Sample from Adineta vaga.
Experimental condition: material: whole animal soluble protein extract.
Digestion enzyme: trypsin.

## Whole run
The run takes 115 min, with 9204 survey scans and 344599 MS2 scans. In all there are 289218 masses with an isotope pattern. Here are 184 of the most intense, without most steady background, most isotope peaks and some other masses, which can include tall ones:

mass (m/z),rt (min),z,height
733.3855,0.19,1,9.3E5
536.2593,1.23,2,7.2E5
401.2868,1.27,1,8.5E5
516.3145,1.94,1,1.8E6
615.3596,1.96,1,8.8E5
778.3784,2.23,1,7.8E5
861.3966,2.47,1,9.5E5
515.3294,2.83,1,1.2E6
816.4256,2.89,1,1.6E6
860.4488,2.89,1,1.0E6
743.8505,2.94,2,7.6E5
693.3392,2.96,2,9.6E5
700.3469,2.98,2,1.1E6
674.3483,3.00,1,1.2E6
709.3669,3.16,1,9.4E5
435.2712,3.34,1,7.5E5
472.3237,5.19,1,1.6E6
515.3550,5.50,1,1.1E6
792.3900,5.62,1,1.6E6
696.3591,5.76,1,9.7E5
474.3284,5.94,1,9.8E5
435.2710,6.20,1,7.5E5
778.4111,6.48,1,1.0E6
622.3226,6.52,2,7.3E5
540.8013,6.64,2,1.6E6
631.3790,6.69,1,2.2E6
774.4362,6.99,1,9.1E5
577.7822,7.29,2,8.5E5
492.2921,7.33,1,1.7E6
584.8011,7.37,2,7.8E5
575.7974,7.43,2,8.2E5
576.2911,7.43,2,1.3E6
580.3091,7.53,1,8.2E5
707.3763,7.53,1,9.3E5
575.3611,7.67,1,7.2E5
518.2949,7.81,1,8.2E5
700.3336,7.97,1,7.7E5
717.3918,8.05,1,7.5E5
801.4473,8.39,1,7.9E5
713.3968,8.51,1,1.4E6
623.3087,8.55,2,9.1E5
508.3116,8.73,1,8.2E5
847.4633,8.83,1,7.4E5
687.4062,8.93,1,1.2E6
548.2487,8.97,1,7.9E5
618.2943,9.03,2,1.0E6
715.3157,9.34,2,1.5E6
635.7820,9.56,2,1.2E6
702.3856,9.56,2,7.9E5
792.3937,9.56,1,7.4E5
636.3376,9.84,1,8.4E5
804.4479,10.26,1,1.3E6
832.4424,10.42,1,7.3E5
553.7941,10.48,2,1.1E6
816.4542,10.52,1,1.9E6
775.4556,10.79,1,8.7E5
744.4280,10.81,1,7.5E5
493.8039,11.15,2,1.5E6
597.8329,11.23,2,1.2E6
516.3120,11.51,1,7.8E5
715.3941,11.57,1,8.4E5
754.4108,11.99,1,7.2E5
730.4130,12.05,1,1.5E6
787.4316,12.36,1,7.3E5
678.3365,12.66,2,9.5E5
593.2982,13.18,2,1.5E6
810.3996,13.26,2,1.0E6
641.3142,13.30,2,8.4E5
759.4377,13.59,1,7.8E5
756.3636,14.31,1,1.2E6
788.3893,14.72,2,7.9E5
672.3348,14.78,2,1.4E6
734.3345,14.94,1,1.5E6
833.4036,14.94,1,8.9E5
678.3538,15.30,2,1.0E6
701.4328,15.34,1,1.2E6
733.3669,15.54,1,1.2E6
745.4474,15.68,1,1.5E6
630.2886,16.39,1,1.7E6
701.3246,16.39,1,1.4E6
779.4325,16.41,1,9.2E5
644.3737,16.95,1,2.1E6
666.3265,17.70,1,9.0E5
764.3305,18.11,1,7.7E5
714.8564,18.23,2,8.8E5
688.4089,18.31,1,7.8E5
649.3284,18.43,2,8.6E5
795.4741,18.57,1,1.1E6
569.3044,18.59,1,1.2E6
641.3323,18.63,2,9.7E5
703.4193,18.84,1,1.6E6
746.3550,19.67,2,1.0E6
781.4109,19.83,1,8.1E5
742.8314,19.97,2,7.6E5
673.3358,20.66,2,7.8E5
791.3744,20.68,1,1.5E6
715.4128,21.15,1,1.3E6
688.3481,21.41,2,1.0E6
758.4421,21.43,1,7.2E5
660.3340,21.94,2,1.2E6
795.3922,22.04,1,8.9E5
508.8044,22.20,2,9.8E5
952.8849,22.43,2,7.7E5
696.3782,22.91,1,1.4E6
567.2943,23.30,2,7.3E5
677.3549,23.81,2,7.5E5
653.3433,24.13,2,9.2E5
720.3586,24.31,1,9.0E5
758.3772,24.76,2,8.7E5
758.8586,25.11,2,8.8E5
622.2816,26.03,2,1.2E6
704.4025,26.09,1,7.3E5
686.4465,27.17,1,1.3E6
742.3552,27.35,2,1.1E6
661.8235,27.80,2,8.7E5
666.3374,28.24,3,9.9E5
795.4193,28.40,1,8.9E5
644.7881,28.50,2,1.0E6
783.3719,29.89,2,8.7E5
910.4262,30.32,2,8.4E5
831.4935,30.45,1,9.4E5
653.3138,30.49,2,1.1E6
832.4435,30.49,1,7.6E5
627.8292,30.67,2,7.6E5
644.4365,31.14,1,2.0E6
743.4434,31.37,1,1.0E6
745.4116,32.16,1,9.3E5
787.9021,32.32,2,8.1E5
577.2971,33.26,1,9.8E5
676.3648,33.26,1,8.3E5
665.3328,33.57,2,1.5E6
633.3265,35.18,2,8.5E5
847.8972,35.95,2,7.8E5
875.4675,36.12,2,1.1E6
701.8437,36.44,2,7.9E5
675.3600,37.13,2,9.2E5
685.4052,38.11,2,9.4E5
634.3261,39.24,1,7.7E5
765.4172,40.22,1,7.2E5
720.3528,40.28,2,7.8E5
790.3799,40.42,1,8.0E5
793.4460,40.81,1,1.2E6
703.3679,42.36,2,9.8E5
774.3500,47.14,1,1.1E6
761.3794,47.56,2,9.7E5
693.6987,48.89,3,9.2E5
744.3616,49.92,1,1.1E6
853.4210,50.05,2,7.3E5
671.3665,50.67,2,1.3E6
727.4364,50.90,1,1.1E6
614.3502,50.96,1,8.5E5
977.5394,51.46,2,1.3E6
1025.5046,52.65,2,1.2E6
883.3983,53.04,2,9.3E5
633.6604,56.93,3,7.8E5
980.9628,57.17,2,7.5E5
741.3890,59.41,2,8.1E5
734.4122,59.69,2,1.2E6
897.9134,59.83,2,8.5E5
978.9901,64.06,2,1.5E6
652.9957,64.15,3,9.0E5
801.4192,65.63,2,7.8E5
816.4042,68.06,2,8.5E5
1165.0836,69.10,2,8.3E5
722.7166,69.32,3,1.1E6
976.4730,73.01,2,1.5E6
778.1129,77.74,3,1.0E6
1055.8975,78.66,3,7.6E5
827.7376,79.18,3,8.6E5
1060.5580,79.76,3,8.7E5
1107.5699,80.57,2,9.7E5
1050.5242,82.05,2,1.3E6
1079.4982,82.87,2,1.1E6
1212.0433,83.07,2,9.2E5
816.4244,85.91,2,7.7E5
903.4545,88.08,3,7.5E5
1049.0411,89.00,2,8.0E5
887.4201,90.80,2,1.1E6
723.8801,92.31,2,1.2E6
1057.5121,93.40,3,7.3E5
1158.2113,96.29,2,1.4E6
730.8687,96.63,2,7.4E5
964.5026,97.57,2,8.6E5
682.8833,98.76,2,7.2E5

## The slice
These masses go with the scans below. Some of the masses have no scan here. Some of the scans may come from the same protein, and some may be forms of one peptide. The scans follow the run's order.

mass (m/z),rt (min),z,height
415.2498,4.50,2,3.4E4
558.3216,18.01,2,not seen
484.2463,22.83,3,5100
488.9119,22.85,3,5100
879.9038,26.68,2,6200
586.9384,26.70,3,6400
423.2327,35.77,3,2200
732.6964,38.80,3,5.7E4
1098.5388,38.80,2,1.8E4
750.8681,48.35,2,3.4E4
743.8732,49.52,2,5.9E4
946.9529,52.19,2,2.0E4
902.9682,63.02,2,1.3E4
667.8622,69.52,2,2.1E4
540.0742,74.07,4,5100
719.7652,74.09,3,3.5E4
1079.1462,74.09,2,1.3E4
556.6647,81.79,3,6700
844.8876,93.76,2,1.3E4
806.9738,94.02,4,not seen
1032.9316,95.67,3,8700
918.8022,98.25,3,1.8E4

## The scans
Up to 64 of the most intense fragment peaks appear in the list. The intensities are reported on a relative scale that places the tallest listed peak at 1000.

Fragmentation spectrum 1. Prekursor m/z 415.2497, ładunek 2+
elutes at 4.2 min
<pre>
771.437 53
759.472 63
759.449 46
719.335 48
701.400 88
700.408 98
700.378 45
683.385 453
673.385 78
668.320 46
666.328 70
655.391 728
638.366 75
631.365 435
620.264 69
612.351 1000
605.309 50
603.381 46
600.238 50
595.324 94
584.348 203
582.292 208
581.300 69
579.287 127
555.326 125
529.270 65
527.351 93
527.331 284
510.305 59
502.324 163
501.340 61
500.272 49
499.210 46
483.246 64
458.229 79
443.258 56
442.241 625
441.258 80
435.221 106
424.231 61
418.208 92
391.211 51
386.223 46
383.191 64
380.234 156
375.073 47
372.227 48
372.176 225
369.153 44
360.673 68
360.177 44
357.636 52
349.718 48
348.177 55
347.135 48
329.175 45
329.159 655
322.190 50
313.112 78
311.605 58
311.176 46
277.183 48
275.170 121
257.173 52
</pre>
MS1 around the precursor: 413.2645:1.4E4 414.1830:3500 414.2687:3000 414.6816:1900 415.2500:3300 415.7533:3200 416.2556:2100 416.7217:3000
Labelled peaks:
- 275.170: y3 +GAK
- 501.340: y5 +II
- 673.385: y7 +GD
- 329.159: b3 +RGD
- 442.241: b4 +I
- 555.326: b5 +I
- 612.351: b6 +G
- 683.385: b7 +A
- 424.231: b4-H2O
- 595.324: b6-NH3
- 527.331: a5
- 584.348: a6
- 655.391: a7
Interpretation: RGDIIGAK, 0.80; alternatively other, 0.20
Source protein: a variant or close relative of Lysine--tRNA ligase (EDS130_LOCUS16920, A0A814JPI1, Adineta ricciae), if the peptide is right

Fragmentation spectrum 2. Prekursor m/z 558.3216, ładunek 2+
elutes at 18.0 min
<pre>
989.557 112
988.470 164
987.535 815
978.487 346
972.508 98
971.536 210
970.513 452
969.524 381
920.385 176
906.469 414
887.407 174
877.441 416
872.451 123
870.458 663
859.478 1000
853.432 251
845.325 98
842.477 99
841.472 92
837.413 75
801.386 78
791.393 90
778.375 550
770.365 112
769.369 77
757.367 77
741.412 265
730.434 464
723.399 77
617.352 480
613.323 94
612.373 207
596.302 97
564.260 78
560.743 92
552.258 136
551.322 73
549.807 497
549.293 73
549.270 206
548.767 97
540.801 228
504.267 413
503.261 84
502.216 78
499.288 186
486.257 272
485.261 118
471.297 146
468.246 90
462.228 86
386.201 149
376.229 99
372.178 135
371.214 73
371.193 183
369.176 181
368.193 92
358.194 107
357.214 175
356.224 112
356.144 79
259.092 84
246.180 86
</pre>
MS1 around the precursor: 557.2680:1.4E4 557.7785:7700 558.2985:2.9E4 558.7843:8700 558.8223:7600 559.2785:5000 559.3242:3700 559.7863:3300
Labelled peaks:
- 246.180: y2 +VK
- 504.267: y4 +EE
- 617.352: y5 +I
- 730.434: y6 +L
- 859.478: y7 +E
- 987.535: y8 +Q
- 386.201: b3 +KQE
- 499.288: b4 +L
- 612.373: b5 +I
- 741.412: b6 +E
- 371.214: b6++
- 870.458: b7 +E
- 969.524: b8 +V
- 485.261: b8++
- 357.214: y3-H2O
- 358.194: y3-NH3
- 486.257: y4-H2O
- 841.472: y7-H2O
- 970.513: y8-NH3
- 368.193: b3-H2O
- 369.176: b3-NH3
- 723.399: b6-H2O
- 853.432: b7-NH3
- 549.807: parent-NH3++
- 259.092: int. EE
- 371.193: int. QEL
- 372.178: int. IEE
- 842.477: y7-H2O iso1
Interpretation: KQELIEEVK, 0.99
Source protein: Lysine--tRNA ligase (EDS130_LOCUS16920, A0A814JPI1, Adineta ricciae)

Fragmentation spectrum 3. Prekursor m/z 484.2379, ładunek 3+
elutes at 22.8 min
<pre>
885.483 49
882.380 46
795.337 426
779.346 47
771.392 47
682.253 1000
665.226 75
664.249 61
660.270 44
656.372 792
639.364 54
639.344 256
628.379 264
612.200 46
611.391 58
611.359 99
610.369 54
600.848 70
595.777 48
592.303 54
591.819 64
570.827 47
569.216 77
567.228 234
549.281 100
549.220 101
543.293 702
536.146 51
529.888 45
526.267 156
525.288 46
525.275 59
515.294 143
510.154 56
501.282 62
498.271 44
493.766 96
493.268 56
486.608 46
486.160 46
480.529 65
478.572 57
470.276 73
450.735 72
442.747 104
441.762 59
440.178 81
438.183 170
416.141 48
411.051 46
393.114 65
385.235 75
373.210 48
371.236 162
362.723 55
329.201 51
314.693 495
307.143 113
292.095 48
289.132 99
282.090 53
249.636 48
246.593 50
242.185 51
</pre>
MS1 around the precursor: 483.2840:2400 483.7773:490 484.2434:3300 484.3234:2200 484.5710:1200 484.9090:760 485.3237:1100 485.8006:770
Labelled peaks:
- 307.143: y2 +C(cam)K
- 438.183: y3 +M
- 567.228: y4 +E
- 682.253: y5 +D
- 795.337: y6 +L
- 543.293: b4
- 656.372: b5 +I
- 385.235: b6++ +L
- 442.747: b7++ +D
- 289.132: y2-H2O
- 549.220: y4-H2O
- 664.249: y5-H2O
- 665.226: y5-NH3
- 525.275: b4-H2O
- 526.267: b4-NH3
- 639.344: b5-NH3
- 515.294: a4
- 628.379: a5
- 536.146: int. DEMC(cam)
Interpretation: KREEILDEMC(cam)K, 0.99
Source protein: a variant or close relative of RRM domain-containing protein (XAT740_LOCUS4580, A0A813V0F2, Adineta ricciae)

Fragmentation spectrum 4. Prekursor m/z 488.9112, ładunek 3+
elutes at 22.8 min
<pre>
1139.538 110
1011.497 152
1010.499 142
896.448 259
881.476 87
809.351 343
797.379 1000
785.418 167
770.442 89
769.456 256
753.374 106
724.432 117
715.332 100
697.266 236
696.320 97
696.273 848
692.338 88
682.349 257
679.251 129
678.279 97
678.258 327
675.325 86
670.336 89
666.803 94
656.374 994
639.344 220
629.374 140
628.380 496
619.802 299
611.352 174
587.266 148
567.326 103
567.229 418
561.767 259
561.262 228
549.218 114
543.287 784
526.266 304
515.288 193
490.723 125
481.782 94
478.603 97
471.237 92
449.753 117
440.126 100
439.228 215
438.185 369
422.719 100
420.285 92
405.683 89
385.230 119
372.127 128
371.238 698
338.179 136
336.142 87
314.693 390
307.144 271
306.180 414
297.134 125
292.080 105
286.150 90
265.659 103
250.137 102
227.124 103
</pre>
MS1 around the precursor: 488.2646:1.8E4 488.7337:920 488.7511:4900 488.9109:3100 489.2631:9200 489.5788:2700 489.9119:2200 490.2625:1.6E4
Labelled peaks:
- 307.144: y2 +C(cam)K
- 438.185: y3 +M
- 567.229: y4 +E
- 696.273: y5 +E
- 809.351: y6 +L
- 543.287: b4
- 656.374: b5 +I
- 769.456: b6 +L
- 385.230: b6++
- 449.753: b7++ +E
- 549.218: y4-H2O
- 678.258: y5-H2O
- 679.251: y5-NH3
- 526.266: b4-NH3
- 639.344: b5-NH3
- 881.476: b7-NH3
- 1010.499: b8-NH3
- 628.380: a5
- 286.150: int. RE
- 292.080: int. MC(cam)
- 1011.497: b8-NH3 iso1
Interpretation: KREEILEEMC(cam)K, 0.99
Source protein: RRM domain-containing protein (XAT740_LOCUS4580, A0A813V0F2, Adineta ricciae)

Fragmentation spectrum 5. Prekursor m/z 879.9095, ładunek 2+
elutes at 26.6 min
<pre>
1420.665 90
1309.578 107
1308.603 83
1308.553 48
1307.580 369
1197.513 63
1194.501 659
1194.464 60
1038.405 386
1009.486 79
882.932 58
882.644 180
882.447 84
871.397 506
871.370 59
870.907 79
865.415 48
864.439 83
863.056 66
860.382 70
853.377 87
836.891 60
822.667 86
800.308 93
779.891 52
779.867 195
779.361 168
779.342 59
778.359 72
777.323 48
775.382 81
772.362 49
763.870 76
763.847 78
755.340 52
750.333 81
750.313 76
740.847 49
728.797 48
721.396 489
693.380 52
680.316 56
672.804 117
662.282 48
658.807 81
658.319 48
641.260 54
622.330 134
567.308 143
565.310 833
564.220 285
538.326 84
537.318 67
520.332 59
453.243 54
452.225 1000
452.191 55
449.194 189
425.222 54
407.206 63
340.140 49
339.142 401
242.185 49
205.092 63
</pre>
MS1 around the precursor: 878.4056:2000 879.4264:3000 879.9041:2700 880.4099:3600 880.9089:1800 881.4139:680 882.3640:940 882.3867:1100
Labelled peaks:
- 449.194: y3 +NC(cam)R
- 564.220: y4 +D
- 750.313: y6 +SV
- 1038.405: y8 +C(cam)Q
- 1194.501: y10 +GV
- 1307.580: y11 +I
- 1420.665: y12 +L
- 779.361: y13++ +H
- 339.142: b3 +SNH
- 452.225: b4 +L
- 565.310: b5 +I
- 622.330: b6 +G
- 721.396: b7 +V
- 1009.486: b9 +C(cam)Q
- 860.382: y7-H2O
- 537.318: a5
- 870.907: parent-H2O++
- 871.397: parent-NH3++
- 779.867: y13++ iso1
Interpretation: SNHLIGVC(cam)QSVDNC(cam)R, 0.99
Source protein: RRM domain-containing protein (XAT740_LOCUS4580, A0A813V0F2, Adineta ricciae)

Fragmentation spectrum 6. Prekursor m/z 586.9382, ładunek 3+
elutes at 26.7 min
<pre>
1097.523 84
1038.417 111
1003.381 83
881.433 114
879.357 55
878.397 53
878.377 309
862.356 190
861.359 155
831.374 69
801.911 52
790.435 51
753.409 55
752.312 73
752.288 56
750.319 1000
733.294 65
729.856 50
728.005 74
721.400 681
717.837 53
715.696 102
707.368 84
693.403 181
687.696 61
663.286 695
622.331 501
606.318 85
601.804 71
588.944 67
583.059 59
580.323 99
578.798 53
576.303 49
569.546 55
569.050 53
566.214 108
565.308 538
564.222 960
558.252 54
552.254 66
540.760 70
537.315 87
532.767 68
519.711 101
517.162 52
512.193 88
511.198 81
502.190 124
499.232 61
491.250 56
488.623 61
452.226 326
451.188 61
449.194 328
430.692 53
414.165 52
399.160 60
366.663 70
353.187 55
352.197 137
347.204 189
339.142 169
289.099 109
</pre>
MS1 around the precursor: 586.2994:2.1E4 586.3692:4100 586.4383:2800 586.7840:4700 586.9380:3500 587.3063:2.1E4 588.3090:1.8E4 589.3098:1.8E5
The same neutral mass as scan 5, at another charge and at about the same time. The peaks in common include scan 5's b4, b5, b6, b7, y3, y4, y6 and y8.
Labelled peaks:
- 449.194: y3 +NC(cam)R
- 564.222: y4 +D
- 663.286: y5 +V
- 750.319: y6 +S
- 878.377: y7 +Q
- 1038.417: y8 +C(cam)
- 519.711: y8++
- 339.142: b3 +SNH
- 452.226: b4 +L
- 565.308: b5 +I
- 622.331: b6 +G
- 721.400: b7 +V
- 881.433: b8 +C(cam)
- 733.294: y6-NH3
- 366.663: y6-H2O++
- 861.359: y7-NH3
- 430.692: y7-H2O++
- 511.198: y8-NH3++
- 352.197: b7-H2O++
- 537.315: a5
- 693.403: a7
- 289.099: int. C(cam)Q
Interpretation: SNHLIGVC(cam)QSVDNC(cam)R, 0.99
Source protein: RRM domain-containing protein (XAT740_LOCUS4580, A0A813V0F2, Adineta ricciae)

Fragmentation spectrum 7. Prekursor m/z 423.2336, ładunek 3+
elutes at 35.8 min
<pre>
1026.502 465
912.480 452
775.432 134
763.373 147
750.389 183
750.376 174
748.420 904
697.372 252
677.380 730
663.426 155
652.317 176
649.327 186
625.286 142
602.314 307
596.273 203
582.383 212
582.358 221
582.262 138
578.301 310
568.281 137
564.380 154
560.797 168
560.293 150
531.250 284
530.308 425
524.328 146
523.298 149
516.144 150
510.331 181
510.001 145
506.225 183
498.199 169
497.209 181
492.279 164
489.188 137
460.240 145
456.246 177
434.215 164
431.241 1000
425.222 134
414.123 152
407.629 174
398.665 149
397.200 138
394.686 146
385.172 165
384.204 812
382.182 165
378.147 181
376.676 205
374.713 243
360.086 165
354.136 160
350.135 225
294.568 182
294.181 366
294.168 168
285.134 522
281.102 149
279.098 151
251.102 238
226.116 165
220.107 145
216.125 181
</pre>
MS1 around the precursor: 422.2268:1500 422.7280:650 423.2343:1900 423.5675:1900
Labelled peaks:
- 294.181: y2 +FK
- 431.241: y3 +H
- 216.125: y3++
- 530.308: y4 +V
- 677.380: y5 +F
- 748.420: y6 +A
- 374.713: y6++
- 456.246: y7++ +Y
- 1026.502: y8 +D
- 350.135: int. DYA
- 384.204: int. FVH
- 497.209: int. DYAF
Interpretation: LKDYAFVHFK, 0.99
Source protein: RRM domain-containing protein (XAT740_LOCUS4580, A0A813V0F2, Adineta ricciae)

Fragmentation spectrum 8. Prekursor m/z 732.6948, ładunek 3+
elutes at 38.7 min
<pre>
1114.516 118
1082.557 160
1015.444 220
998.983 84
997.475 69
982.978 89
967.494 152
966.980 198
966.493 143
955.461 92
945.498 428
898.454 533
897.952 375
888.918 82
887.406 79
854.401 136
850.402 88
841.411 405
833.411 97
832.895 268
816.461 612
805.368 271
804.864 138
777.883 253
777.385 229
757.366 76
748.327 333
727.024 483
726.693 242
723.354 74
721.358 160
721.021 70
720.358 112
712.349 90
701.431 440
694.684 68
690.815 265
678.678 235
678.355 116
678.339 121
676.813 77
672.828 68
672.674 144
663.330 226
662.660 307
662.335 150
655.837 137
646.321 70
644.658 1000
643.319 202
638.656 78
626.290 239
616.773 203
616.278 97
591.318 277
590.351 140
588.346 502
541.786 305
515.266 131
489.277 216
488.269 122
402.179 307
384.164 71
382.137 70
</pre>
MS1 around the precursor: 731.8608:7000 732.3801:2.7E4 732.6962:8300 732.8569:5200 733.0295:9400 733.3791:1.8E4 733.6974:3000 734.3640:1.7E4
Labelled peaks:
- 489.277: y5
- 588.346: y6 +V
- 701.431: y7 +I
- 816.461: y8 +D
- 945.498: y9 +E
- 1082.557: y10 +H
- 541.786: y10++
- 591.318: y11++ +V
- 655.837: y12++ +E
- 720.358: y13++ +E
- 777.385: y14++ +N
- 841.411: y15++ +Q
- 897.952: y16++ +L
- 966.493: y17++ +H
- 644.658: y17+++
- 678.339: y18+++ +T
- 402.179: b3 +YTH
- 515.266: b4 +L
- 643.319: b5 +Q
- 757.366: b6 +N
- 1015.444: b8 +EE
- 1114.516: b9 +V
- 626.290: b10++ +H
- 690.815: b11++ +E
- 748.327: b12++ +D
- 804.864: b13++ +I
- 854.401: b14++ +V
- 982.978: b17++ +SVA
- 832.895: y15-NH3++
- 384.164: b3-H2O
- 888.918: b15-H2O++
- 726.693: parent-H2O+++
- 727.024: parent-NH3+++
- 382.137: int. HED
- 678.678: y18+++ iso1
- 777.883: y14++ iso1
- 898.454: y16++ iso1
Interpretation: YTHLQNEEVHEDIVSVAGR, 0.99
Source protein: Lysine--tRNA ligase (EDS130_LOCUS16920, A0A814JPI1, Adineta ricciae)

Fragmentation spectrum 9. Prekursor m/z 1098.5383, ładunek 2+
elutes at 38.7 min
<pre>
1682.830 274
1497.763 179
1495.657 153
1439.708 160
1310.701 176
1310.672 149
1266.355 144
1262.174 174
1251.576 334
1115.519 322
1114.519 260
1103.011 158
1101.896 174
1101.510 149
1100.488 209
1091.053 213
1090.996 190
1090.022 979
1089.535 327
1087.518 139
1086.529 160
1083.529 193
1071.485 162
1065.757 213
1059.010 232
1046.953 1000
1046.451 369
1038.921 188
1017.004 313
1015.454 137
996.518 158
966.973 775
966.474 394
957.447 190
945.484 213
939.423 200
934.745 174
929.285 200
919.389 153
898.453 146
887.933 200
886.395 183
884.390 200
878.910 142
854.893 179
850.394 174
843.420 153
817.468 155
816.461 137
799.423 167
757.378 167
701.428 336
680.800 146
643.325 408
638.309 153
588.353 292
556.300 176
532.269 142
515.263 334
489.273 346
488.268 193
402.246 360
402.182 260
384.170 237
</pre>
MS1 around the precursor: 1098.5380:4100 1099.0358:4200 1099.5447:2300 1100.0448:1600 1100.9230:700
Same neutral mass as scan 8, in a different charge state and at about the same time. Shared peaks include scan 8's b8, b9, y5, y6, y7, y8, y9 and y17++.
Labelled peaks:
- 402.246: y4
- 489.273: y5 +S
- 588.353: y6 +V
- 701.428: y7 +I
- 816.461: y8 +D
- 945.484: y9 +E
- 1310.672: y12 +EVH
- 1439.708: y13 +E
- 966.474: y17++
- 1017.004: y18++ +T
- 402.182: b3 +YTH
- 515.263: b4 +L
- 643.325: b5 +Q
- 886.395: b7 +NE
- 1015.454: b8 +E
- 1114.519: b9 +V
- 1251.576: b10 +H
- 1495.657: b12 +ED
- 799.423: y8-NH3
- 384.170: b3-H2O
- 1086.529: a9
- 1089.535: parent-H2O++
- 1090.022: parent-NH3++
- 966.973: y17++ iso1
- 1115.519: b9 iso1
Interpretation: YTHLQNEEVHEDIVSVAGR, 0.99
Source protein: Lysine--tRNA ligase (EDS130_LOCUS16920, A0A814JPI1, Adineta ricciae)

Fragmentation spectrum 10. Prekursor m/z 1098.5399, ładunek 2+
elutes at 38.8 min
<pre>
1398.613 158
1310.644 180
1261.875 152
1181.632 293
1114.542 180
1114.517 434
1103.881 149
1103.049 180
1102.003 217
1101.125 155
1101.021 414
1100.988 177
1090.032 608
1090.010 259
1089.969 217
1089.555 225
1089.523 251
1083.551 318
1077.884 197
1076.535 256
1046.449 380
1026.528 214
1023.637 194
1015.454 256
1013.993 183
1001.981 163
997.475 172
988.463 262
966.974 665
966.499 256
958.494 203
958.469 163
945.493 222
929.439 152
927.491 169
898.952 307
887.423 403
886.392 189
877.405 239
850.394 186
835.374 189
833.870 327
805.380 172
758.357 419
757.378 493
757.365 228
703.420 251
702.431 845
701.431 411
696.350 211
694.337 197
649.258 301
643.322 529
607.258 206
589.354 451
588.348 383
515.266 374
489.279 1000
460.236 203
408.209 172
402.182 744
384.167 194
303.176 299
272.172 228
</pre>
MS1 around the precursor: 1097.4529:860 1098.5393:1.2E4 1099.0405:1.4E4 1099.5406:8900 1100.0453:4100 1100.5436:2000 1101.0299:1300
The same neutral mass as scan 8, at another charge and at about the same time. The peaks in common include scan 8's b6, b8, b9, y5, y6, y7, y9 and y17++.
Labelled peaks:
- 303.176: y3 +AGR
- 489.279: y5 +SV
- 588.348: y6 +V
- 701.431: y7 +I
- 945.493: y9 +ED
- 1181.632: y11 +VH
- 966.499: y17++
- 402.182: b3 +YTH
- 515.266: b4 +L
- 643.322: b5 +Q
- 757.365: b6 +N
- 886.392: b7 +E
- 1015.454: b8 +E
- 1114.517: b9 +V
- 927.491: y9-H2O
- 384.167: b3-H2O
- 1089.523: parent-H2O++
- 1090.032: parent-NH3++
Interpretation: YTHLQNEEVHEDIVSVAGR, 0.99
Source protein: Lysine--tRNA ligase (EDS130_LOCUS16920, A0A814JPI1, Adineta ricciae)

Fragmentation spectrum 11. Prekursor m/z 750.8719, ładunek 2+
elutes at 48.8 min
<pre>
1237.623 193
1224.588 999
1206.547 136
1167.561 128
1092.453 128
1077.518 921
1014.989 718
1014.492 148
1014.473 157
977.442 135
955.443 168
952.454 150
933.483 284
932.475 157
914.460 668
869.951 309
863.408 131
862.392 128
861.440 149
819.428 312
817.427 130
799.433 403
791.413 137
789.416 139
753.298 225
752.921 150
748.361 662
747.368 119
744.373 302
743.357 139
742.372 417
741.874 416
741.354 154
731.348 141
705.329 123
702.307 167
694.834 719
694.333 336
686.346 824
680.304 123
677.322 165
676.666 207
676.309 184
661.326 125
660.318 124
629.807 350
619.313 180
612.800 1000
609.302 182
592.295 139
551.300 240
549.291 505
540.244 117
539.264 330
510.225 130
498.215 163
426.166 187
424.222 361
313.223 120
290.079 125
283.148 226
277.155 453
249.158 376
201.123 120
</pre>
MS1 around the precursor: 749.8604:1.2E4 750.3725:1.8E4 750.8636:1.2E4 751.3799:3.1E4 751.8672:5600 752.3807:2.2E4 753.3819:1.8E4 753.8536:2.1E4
Labelled peaks: no assignments
Interpretation: not identified

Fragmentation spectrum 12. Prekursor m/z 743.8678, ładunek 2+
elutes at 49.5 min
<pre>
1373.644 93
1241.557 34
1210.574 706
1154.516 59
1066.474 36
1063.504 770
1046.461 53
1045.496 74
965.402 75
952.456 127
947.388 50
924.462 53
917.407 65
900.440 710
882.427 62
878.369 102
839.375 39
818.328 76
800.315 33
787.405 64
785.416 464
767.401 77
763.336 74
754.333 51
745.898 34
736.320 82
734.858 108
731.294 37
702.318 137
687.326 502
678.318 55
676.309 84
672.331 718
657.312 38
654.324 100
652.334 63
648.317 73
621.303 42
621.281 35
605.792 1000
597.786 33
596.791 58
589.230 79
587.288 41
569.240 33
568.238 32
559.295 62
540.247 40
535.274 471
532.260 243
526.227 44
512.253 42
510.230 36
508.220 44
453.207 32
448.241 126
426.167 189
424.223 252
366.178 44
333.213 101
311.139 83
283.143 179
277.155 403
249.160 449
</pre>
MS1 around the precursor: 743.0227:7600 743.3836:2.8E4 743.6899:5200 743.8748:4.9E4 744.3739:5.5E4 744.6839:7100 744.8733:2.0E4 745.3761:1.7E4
Labelled peaks:
- 333.213: y3 +SVK
- 448.241: y4 +D
- 535.274: y5 +S
- 672.331: y6 +H
- 785.416: y7 +L
- 900.440: y8 +D
- 1063.504: y9 +Y
- 532.260: y9++
- 1210.574: y10 +F
- 605.792: y10++
- 1373.644: y11 +Y
- 687.326: y11++
- 277.155: b2 +LY
- 424.223: b3 +F
- 587.288: b4 +Y
- 702.318: b5 +D
- 952.456: b7 +LH
- 1154.516: b9 +SD
- 1241.557: b10 +S
- 621.281: b10++
- 654.324: y6-H2O
- 767.401: y7-H2O
- 882.427: y8-H2O
- 1045.496: y9-H2O
- 596.791: y10-H2O++
- 678.318: y11-H2O++
- 249.160: a2
- 559.295: a4
- 924.462: a7
- 734.858: parent-H2O++
- 283.143: int. YF-CO
- 311.139: int. YF
- 366.178: int. DLH
- 426.167: int. FYD
- 453.207: int. DLHS
- 589.230: int. YFYD
Interpretation: LYFYDLHSDSVK, 0.99
Source protein: a variant or close relative of Lysine--tRNA ligase (EDS130_LOCUS16920, A0A814JPI1, Adineta ricciae)

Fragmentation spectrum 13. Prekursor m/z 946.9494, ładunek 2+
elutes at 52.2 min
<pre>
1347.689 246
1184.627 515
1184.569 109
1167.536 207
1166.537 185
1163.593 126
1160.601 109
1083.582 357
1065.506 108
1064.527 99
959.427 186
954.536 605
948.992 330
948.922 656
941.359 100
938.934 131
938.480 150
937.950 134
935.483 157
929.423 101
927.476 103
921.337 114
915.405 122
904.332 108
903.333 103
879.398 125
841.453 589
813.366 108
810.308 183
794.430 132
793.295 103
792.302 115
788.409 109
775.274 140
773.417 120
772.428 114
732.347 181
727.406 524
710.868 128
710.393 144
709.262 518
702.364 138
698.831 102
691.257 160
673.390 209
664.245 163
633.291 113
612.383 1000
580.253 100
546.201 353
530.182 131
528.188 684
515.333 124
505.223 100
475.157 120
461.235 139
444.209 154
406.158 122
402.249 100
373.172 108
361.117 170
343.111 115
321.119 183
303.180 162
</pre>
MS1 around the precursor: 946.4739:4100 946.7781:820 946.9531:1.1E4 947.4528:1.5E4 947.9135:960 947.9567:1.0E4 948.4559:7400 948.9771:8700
Labelled peaks:
- 303.180: y2 +QR
- 402.249: y3 +V
- 515.333: y4 +I
- 612.383: y5 +P
- 727.406: y6 +D
- 841.453: y7 +N
- 954.536: y8 +L
- 1083.582: y9 +E
- 1184.627: y10 +T
- 1347.689: y11 +Y
- 361.117: b3 +EAC(cam)
- 475.157: b4 +N
- 546.201: b5 +A
- 709.262: b6 +Y
- 810.308: b7 +T
- 710.393: y6-NH3
- 343.111: b3-H2O
- 528.188: b5-H2O
- 691.257: b6-H2O
- 792.302: b7-H2O
- 921.337: b8-H2O
- 937.950: parent-H2O++
Interpretation: EAC(cam)NAYTELNDPIVQR, 0.99
Source protein: a variant or close relative of Lysine--tRNA ligase (EDS130_LOCUS16920, A0A814JPI1, Adineta ricciae)
Probable second peptide in the scan: SVGDDEKVEFDIVQGEK (2+, m/z 947.46): y4 461.235, y6 673.390, y8 935.483, b9 959.427, y9 1064.527, y10 1163.593

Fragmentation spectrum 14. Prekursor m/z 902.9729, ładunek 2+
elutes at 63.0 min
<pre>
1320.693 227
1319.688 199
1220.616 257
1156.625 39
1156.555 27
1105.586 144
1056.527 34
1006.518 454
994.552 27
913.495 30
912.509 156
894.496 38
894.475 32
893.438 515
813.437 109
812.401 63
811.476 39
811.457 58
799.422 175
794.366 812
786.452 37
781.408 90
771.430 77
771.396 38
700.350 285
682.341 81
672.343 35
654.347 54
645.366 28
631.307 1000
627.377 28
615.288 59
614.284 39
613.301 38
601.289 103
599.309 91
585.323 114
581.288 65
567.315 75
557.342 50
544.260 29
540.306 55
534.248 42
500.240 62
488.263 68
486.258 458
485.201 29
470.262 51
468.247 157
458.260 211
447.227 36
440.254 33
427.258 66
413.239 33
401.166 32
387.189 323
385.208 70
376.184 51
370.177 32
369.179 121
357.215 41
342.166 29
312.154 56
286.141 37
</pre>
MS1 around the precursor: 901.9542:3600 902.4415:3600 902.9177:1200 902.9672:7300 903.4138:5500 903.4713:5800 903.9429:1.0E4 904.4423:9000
Labelled peaks:
- 376.184: y3 +NDK
- 447.227: y4 +A
- 534.248: y5 +S
- 631.307: y6 +P
- 794.366: y7 +Y
- 893.438: y8 +V
- 1006.518: y9 +I
- 1105.586: y10 +V
- 1220.616: y11 +D
- 1319.688: y12 +V
- 387.189: b4
- 486.258: b5 +V
- 585.323: b6 +V
- 700.350: b7 +D
- 799.422: b8 +V
- 912.509: b9 +I
- 613.301: y6-H2O
- 614.284: y6-NH3
- 312.154: b3-H2O
- 369.179: b4-H2O
- 468.247: b5-H2O
- 567.315: b6-H2O
- 682.341: b7-H2O
- 781.408: b8-H2O
- 894.496: b9-H2O
- 1156.625: b11-H2O
- 458.260: a5
- 771.430: a8
- 286.141: int. EGV
- 385.208: int. EGVV
- 413.239: int. VVDV
- 427.258: int. VDVI
- 485.201: int. PSAND
- 1320.693: y12 iso1
Interpretation: VTEGVVDVIVYPSANDK, 0.99
Source protein: RRM domain-containing protein (XAT740_LOCUS4580, A0A813V0F2, Adineta ricciae)

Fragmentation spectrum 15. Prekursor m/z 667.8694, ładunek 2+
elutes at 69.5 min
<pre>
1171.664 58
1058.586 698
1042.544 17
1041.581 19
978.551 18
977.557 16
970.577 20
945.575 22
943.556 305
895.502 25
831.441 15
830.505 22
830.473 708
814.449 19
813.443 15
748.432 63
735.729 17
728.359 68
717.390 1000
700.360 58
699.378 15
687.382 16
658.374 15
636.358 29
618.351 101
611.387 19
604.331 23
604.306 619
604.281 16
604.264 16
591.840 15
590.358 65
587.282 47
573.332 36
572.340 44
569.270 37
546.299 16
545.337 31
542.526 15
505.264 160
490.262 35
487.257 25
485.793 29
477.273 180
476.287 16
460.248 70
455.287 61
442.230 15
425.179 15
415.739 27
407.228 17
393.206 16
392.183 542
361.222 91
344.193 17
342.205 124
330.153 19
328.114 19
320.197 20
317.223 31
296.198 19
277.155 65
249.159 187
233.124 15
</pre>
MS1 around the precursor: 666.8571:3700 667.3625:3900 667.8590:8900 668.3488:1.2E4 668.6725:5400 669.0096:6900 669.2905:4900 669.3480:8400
Labelled peaks:
- 361.222: y3 +SVR
- 490.262: y4 +E
- 604.306: y5 +N
- 717.390: y6 +I
- 830.473: y7 +L
- 415.739: y7++
- 943.556: y8 +L
- 1058.586: y9 +D
- 1171.664: y10 +L
- 277.155: b2 +YL
- 392.183: b3 +D
- 505.264: b4 +L
- 618.351: b5 +L
- 344.193: y3-NH3
- 587.282: y5-NH3
- 699.378: y6-H2O
- 700.360: y6-NH3
- 813.443: y7-NH3
- 407.228: y7-NH3++
- 487.257: b4-H2O
- 249.159: a2
- 477.273: a4
- 590.358: a5
- 342.205: int. LDL
- 455.287: int. LDLL
Interpretation: YLDLLINESVR, 0.99
Source protein: a variant or close relative of Lysine--tRNA ligase (EDS130_LOCUS16920, A0A814JPI1, Adineta ricciae)

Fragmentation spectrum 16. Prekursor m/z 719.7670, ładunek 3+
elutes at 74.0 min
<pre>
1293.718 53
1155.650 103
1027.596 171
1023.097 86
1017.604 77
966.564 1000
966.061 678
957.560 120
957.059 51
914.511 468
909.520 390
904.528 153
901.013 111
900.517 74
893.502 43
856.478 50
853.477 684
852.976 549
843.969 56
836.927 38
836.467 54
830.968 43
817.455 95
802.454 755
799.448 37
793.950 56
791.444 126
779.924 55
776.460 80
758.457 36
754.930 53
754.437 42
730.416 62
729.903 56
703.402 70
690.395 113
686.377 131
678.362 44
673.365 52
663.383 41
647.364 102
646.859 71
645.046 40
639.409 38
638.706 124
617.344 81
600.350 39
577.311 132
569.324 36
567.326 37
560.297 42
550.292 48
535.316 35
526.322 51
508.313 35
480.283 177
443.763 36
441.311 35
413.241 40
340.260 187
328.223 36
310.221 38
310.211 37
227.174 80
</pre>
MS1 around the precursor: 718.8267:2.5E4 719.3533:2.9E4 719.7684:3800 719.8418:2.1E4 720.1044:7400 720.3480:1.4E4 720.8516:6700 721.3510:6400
Labelled peaks:
- 480.283: y4
- 617.344: y5 +H
- 817.455: y7 +SL
- 914.511: y8 +P
- 1027.596: y9 +L
- 1155.650: y10 +Q
- 646.859: y11++ +H
- 703.402: y12++ +L
- 802.454: y14++ +PT
- 852.976: y15++ +T
- 909.520: y16++ +L
- 966.061: y17++ +I
- 227.174: b2 +LI
- 340.260: b3 +I
- 799.448: y7-H2O
- 569.324: y10-H2O++
- 843.969: y15-H2O++
- 900.517: y16-H2O++
- 901.013: y16-NH3++
- 957.059: y17-H2O++
- 310.211: int. ILT-H2O
- 328.223: int. ILT
- 413.241: int. LTPT
- 441.311: int. IILT
- 577.311: int. PTLHQ
- 690.395: int. PTLHQL
- 647.364: y11++ iso1
- 853.477: y15++ iso1
- 966.564: y17++ iso1
Interpretation: LIILTPTLHQLPSLHYGLK, 0.99
Source protein: Lysine--tRNA ligase (EDS130_LOCUS16920, A0A814JPI1, Adineta ricciae)

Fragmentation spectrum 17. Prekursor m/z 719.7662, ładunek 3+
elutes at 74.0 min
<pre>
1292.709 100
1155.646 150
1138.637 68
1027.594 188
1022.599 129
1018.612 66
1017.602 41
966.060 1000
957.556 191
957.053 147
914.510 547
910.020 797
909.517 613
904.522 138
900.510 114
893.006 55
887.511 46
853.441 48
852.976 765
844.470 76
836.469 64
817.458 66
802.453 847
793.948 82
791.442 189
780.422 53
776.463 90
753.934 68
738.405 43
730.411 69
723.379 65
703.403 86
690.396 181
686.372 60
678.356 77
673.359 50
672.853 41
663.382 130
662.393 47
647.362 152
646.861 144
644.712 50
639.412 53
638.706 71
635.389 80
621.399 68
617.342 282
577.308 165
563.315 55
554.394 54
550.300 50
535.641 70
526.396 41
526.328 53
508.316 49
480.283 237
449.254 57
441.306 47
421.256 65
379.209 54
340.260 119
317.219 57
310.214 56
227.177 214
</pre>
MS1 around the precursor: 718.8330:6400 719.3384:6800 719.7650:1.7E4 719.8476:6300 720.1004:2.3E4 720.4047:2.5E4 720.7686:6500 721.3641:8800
The same precursor as scan 16 and at about the same time. Shared peaks include scan 16's y9, y10, y11++, y12++, y14++, y15++, y16++ and y17++.
Labelled peaks:
- 317.219: y3 +GLK
- 480.283: y4 +Y
- 617.342: y5 +H
- 817.458: y7 +SL
- 914.510: y8 +P
- 1027.594: y9 +L
- 1155.646: y10 +Q
- 1292.709: y11 +H
- 646.861: y11++
- 703.403: y12++ +L
- 802.453: y14++ +PT
- 852.976: y15++ +T
- 909.517: y16++ +L
- 966.060: y17++ +I
- 1022.599: y18++ +I
- 227.177: b2 +LI
- 340.260: b3 +I
- 554.394: b5 +LT
- 1138.637: y10-NH3
- 844.470: y15-NH3++
- 900.510: y16-H2O++
- 957.053: y17-H2O++
- 957.556: y17-NH3++
- 526.396: a5
- 379.209: int. LHQ
- 441.306: int. IILT
- 449.254: int. PTLH
- 577.308: int. PTLHQ
- 690.396: int. PTLHQL
- 647.362: y11++ iso1
- 910.020: y16++ iso1
Interpretation: LIILTPTLHQLPSLHYGLK, 0.99
Source protein: Lysine--tRNA ligase (EDS130_LOCUS16920, A0A814JPI1, Adineta ricciae)

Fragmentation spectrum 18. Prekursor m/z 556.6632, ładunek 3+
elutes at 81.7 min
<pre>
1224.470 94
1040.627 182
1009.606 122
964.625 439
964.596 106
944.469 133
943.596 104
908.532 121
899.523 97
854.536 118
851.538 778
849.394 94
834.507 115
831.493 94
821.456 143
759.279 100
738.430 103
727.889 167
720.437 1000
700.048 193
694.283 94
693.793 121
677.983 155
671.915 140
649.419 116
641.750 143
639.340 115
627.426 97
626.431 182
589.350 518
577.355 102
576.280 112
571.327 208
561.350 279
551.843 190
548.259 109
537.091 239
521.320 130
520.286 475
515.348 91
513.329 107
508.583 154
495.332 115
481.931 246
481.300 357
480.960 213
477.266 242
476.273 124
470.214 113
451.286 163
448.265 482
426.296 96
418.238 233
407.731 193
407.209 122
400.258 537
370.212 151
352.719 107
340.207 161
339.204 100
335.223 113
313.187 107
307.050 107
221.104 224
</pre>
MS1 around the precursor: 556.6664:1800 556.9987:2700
Labelled peaks: no assignments
Interpretation: no peptide assigned

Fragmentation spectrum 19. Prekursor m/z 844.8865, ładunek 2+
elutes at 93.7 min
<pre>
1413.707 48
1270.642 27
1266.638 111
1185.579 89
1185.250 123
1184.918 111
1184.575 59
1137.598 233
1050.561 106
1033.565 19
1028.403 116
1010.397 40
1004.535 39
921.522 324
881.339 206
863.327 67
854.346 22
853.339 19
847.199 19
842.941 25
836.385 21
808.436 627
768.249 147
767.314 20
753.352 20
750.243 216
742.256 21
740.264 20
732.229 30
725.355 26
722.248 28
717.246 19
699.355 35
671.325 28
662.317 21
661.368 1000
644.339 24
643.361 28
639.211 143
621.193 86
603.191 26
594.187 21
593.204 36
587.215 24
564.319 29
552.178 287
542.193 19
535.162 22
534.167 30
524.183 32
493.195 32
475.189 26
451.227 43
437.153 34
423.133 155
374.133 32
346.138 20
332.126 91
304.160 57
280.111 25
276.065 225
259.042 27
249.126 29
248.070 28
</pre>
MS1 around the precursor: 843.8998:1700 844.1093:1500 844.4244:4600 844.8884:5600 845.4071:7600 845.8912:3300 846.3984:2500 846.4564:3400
Labelled peaks:
- 304.160: y2 +ER
- 451.227: y3 +F
- 564.319: y4 +L
- 661.368: y5 +P
- 808.436: y6 +F
- 921.522: y7 +L
- 1050.561: y8 +E
- 1137.598: y9 +S
- 1266.638: y10 +E
- 1413.707: y11 +F
- 276.065: b2 +DC(cam)
- 423.133: b3 +F
- 552.178: b4 +E
- 639.211: b5 +S
- 768.249: b6 +E
- 881.339: b7 +L
- 1028.403: b8 +F
- 643.361: y5-H2O
- 644.339: y5-NH3
- 534.167: b4-H2O
- 621.193: b5-H2O
- 750.243: b6-H2O
- 863.327: b7-H2O
- 1010.397: b8-H2O
- 248.070: a2
- 524.183: a4
- 853.339: a7
- 836.385: parent-NH3++
- 437.153: int. C(cam)FE
- 493.195: int. FESE
Interpretation: DC(cam)FESELFPLFER, 0.99
Source protein: RRM domain-containing protein (XAT740_LOCUS4580, A0A813V0F2, Adineta ricciae)

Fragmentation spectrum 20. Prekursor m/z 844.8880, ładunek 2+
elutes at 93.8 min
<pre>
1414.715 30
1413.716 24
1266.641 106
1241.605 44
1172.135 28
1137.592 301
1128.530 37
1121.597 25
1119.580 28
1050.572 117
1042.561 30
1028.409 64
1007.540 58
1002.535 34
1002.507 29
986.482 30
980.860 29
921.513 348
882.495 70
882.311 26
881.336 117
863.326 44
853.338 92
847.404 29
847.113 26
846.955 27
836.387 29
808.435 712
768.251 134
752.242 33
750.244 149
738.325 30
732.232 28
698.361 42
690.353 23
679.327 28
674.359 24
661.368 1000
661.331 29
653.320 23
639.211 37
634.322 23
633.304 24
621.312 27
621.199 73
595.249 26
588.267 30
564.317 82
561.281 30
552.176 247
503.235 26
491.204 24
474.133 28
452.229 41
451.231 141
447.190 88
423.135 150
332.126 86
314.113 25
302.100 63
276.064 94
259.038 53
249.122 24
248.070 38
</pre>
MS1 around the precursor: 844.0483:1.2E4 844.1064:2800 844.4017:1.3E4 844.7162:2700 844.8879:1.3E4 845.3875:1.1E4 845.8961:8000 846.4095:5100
Same precursor as scan 19 and at about the same time. The peaks in common include scan 19's y4, y5, y6, y7, y8, y9, y10 and y11.
Labelled peaks:
- 451.231: y3 +FER
- 564.317: y4 +L
- 661.368: y5 +P
- 808.435: y6 +F
- 921.513: y7 +L
- 1050.572: y8 +E
- 1137.592: y9 +S
- 1266.641: y10 +E
- 1413.716: y11 +F
- 276.064: b2 +DC(cam)
- 423.135: b3 +F
- 552.176: b4 +E
- 639.211: b5 +S
- 768.251: b6 +E
- 881.336: b7 +L
- 1028.409: b8 +F
- 1119.580: y9-H2O
- 698.361: y11-H2O++
- 621.199: b5-H2O
- 750.244: b6-H2O
- 863.326: b7-H2O
- 248.070: a2
- 853.338: a7
- 836.387: parent-NH3++
- 1414.715: y11 iso1
Interpretation: DC(cam)FESELFPLFER, 0.99
Source protein: RRM domain-containing protein (XAT740_LOCUS4580, A0A813V0F2, Adineta ricciae)

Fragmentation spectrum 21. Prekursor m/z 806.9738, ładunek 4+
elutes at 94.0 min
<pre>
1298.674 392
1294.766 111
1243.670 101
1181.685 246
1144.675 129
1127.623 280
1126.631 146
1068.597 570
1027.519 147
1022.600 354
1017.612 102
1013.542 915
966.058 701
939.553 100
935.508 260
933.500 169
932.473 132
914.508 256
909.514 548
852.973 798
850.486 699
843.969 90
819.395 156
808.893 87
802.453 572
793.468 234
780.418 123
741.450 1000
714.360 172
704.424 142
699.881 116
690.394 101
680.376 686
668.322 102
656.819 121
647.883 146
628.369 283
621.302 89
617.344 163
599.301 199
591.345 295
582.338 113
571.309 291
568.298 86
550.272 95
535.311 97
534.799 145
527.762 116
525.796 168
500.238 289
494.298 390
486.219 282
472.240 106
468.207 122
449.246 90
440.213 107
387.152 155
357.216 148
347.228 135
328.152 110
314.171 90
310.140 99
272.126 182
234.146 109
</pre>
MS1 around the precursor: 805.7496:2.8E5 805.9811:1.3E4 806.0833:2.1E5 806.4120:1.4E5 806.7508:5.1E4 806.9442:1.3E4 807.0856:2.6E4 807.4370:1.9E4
Relative to scan 16, the neutral mass is about 1067.59 Da heavier. The peaks in common include that scan's y5, y8, y14++, y15++, y16++ and y17++. Shifted by that mass: scan 16's b2 to 1294.766 (b12 here).
Labelled peaks:
- 617.344: y5
- 914.508: y8 +PSL
- 802.453: y14++
- 535.311: y14+++
- 852.973: y15++ +T
- 909.514: y16++ +L
- 966.058: y17++ +I
- 1022.600: y18++ +I
- 628.369: b6
- 741.450: b7 +I
- 939.553: b9 +PT
- 1068.597: b10 +E
- 534.799: b10++
- 1181.685: b11 +L
- 591.345: b11++
- 1294.766: b12 +I
- 647.883: b12++
- 704.424: b13++ +I
- 449.246: y8-NH3++
- 843.969: y15-H2O++
- 525.796: b10-H2O++
- 582.338: b11-H2O++
- 310.140: int. PTE-H2O
- 328.152: int. PTE
- 690.394: int. PTLHQL
Interpretation: KGELSLIPTELIILTPTLHQLPSLHYGLK, 0.90
Source protein: Lysine--tRNA ligase (EDS130_LOCUS16920, A0A814JPI1, Adineta ricciae)

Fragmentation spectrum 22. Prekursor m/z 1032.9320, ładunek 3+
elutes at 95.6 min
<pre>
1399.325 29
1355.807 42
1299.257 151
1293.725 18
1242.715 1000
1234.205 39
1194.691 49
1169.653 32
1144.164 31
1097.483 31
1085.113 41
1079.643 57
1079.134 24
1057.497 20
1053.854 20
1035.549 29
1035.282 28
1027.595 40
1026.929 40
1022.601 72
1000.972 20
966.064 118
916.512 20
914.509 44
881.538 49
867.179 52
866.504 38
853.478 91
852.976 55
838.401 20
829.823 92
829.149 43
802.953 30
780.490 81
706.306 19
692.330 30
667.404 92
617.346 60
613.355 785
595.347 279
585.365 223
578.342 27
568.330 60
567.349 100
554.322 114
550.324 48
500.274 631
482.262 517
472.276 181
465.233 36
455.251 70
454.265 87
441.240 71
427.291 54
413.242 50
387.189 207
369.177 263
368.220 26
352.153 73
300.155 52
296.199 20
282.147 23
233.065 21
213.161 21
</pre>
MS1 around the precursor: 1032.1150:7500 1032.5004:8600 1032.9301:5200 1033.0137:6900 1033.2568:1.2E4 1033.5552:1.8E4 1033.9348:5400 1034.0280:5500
Compared with scan 21, this peptide measures about 128.09 Da lighter. The peaks in common include that scan's y5, y8, y15++, y17++ and y18++. Shifted by that mass: scan 21's b6 to 500.274 (b5 here), b7 to 613.355 (b6 here).
Labelled peaks:
- 617.346: y5
- 914.509: y8 +PSL
- 1027.595: y9 +L
- 852.976: y15++
- 966.064: y17++ +IL
- 1022.601: y18++ +I
- 1079.134: y19++ +L
- 1242.715: y22++ +PTE
- 1299.257: y23++ +I
- 1355.807: y24++ +L
- 1399.325: y25++ +S
- 300.155: b3 +GEL
- 387.189: b4 +S
- 500.274: b5 +L
- 613.355: b6 +I
- 1234.205: y22-NH3++
- 282.147: b3-H2O
- 369.177: b4-H2O
- 482.262: b5-H2O
- 595.347: b6-H2O
- 472.276: a5
- 585.365: a6
- 1026.929: parent-H2O+++
- 413.242: int. LTPT
- 427.291: int. LSLI
- 554.322: int. PTELI
- 667.404: int. PTELII
- 853.478: y15++ iso1
- 1079.643: y19++ iso1
Interpretation: GELSLIPTELIILTPTLHQLPSLHYGLK, 0.90
Source protein: Lysine--tRNA ligase (EDS130_LOCUS16920, A0A814JPI1, Adineta ricciae)

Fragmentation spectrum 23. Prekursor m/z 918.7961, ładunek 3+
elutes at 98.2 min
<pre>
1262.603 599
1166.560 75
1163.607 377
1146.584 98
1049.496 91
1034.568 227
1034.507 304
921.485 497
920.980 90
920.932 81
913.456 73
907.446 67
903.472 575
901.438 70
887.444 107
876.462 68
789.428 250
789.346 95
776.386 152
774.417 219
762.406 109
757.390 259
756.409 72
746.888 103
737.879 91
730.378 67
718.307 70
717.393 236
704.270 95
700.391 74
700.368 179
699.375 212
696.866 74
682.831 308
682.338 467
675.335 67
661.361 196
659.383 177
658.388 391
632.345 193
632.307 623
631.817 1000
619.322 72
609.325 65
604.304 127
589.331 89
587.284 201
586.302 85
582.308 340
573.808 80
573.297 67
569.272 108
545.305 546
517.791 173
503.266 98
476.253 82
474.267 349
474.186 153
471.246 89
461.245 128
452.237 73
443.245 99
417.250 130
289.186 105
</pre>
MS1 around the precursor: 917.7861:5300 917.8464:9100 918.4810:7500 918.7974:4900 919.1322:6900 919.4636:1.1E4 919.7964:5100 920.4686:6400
Labelled peaks:
- 289.186: y3 +AAK
- 417.250: y5 +GA
- 474.267: y6 +G
- 545.305: y7 +A
- 658.388: y8 +I
- 789.428: y9 +M
- 903.472: y10 +N
- 452.237: y10++
- 1034.507: y11 +M
- 1262.603: y13 +PM
- 682.338: y14++ +T
- 503.266: b4
- 604.304: b5 +T
- 717.393: b6 +L
- 774.417: b7 +G
- 921.485: b8 +F
- 1034.568: b9 +L
- 1163.607: b10 +E
- 586.302: b5-H2O
- 587.284: b5-NH3
- 699.375: b6-H2O
- 700.368: b6-NH3
- 756.409: b7-H2O
- 757.390: b7-NH3
- 1146.584: b10-NH3
- 471.246: int. LEVE
- 474.186: int. PMMN
- 476.253: int. FLNT
- 718.307: int. PMMNMI
Interpretation: QFLNTLGFLEVETPMMNMIAGGAAAK, 0.99
Source protein: a variant or close relative of Lysine--tRNA ligase (EDS130_LOCUS16920, A0A814JPI1, Adineta ricciae)

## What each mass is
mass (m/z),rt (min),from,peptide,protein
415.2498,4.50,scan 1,RGDIIGAK (uncertain),"a variant or close relative of Lysine--tRNA ligase (A0A814JPI1), if the peptide is right"
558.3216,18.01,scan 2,KQELIEEVK,Lysine--tRNA ligase (A0A814JPI1)
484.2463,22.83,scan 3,KREEILDEMC(cam)K,a variant or close relative of RRM domain-containing protein (A0A813V0F2)
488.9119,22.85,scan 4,KREEILEEMC(cam)K,RRM domain-containing protein (A0A813V0F2)
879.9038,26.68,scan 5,SNHLIGVC(cam)QSVDNC(cam)R,RRM domain-containing protein (A0A813V0F2)
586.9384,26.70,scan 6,SNHLIGVC(cam)QSVDNC(cam)R,RRM domain-containing protein (A0A813V0F2)
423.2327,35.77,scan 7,LKDYAFVHFK,RRM domain-containing protein (A0A813V0F2)
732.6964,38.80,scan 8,YTHLQNEEVHEDIVSVAGR,Lysine--tRNA ligase (A0A814JPI1)
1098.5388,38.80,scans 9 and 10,YTHLQNEEVHEDIVSVAGR,Lysine--tRNA ligase (A0A814JPI1)
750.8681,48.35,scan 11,unknown,-
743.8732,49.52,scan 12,LYFYDLHSDSVK,a variant or close relative of Lysine--tRNA ligase (A0A814JPI1)
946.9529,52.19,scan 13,EAC(cam)NAYTELNDPIVQR,a variant or close relative of Lysine--tRNA ligase (A0A814JPI1)
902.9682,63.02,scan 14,VTEGVVDVIVYPSANDK,RRM domain-containing protein (A0A813V0F2)
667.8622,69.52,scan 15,YLDLLINESVR,a variant or close relative of Lysine--tRNA ligase (A0A814JPI1)
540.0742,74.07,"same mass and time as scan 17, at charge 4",LIILTPTLHQLPSLHYGLK,Lysine--tRNA ligase (A0A814JPI1)
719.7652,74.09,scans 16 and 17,LIILTPTLHQLPSLHYGLK,Lysine--tRNA ligase (A0A814JPI1)
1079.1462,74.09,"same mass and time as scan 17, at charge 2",LIILTPTLHQLPSLHYGLK,Lysine--tRNA ligase (A0A814JPI1)
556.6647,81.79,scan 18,unknown,-
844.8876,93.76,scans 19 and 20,DC(cam)FESELFPLFER,RRM domain-containing protein (A0A813V0F2)
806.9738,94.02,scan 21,KGELSLIPTELIILTPTLHQLPSLHYGLK,Lysine--tRNA ligase (A0A814JPI1)
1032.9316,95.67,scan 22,GELSLIPTELIILTPTLHQLPSLHYGLK,Lysine--tRNA ligase (A0A814JPI1)
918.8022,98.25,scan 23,QFLNTLGFLEVETPMMNMIAGGAAAK,a variant or close relative of Lysine--tRNA ligase (A0A814JPI1)

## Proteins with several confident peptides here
- Scans 2, 8, 9, 10, 12, 13, 15, 16, 17, 21, 22 and 23: 9 peptides of Lysine--tRNA ligase (EDS130_LOCUS16920, A0A814JPI1, Adineta ricciae) or of its close relatives. Scan 1 may belong here too.
- Scans 3, 4, 5, 6, 7, 14, 19 and 20: 6 peptides of RRM domain-containing protein (XAT740_LOCUS4580, A0A813V0F2, Adineta ricciae) or of its close relatives.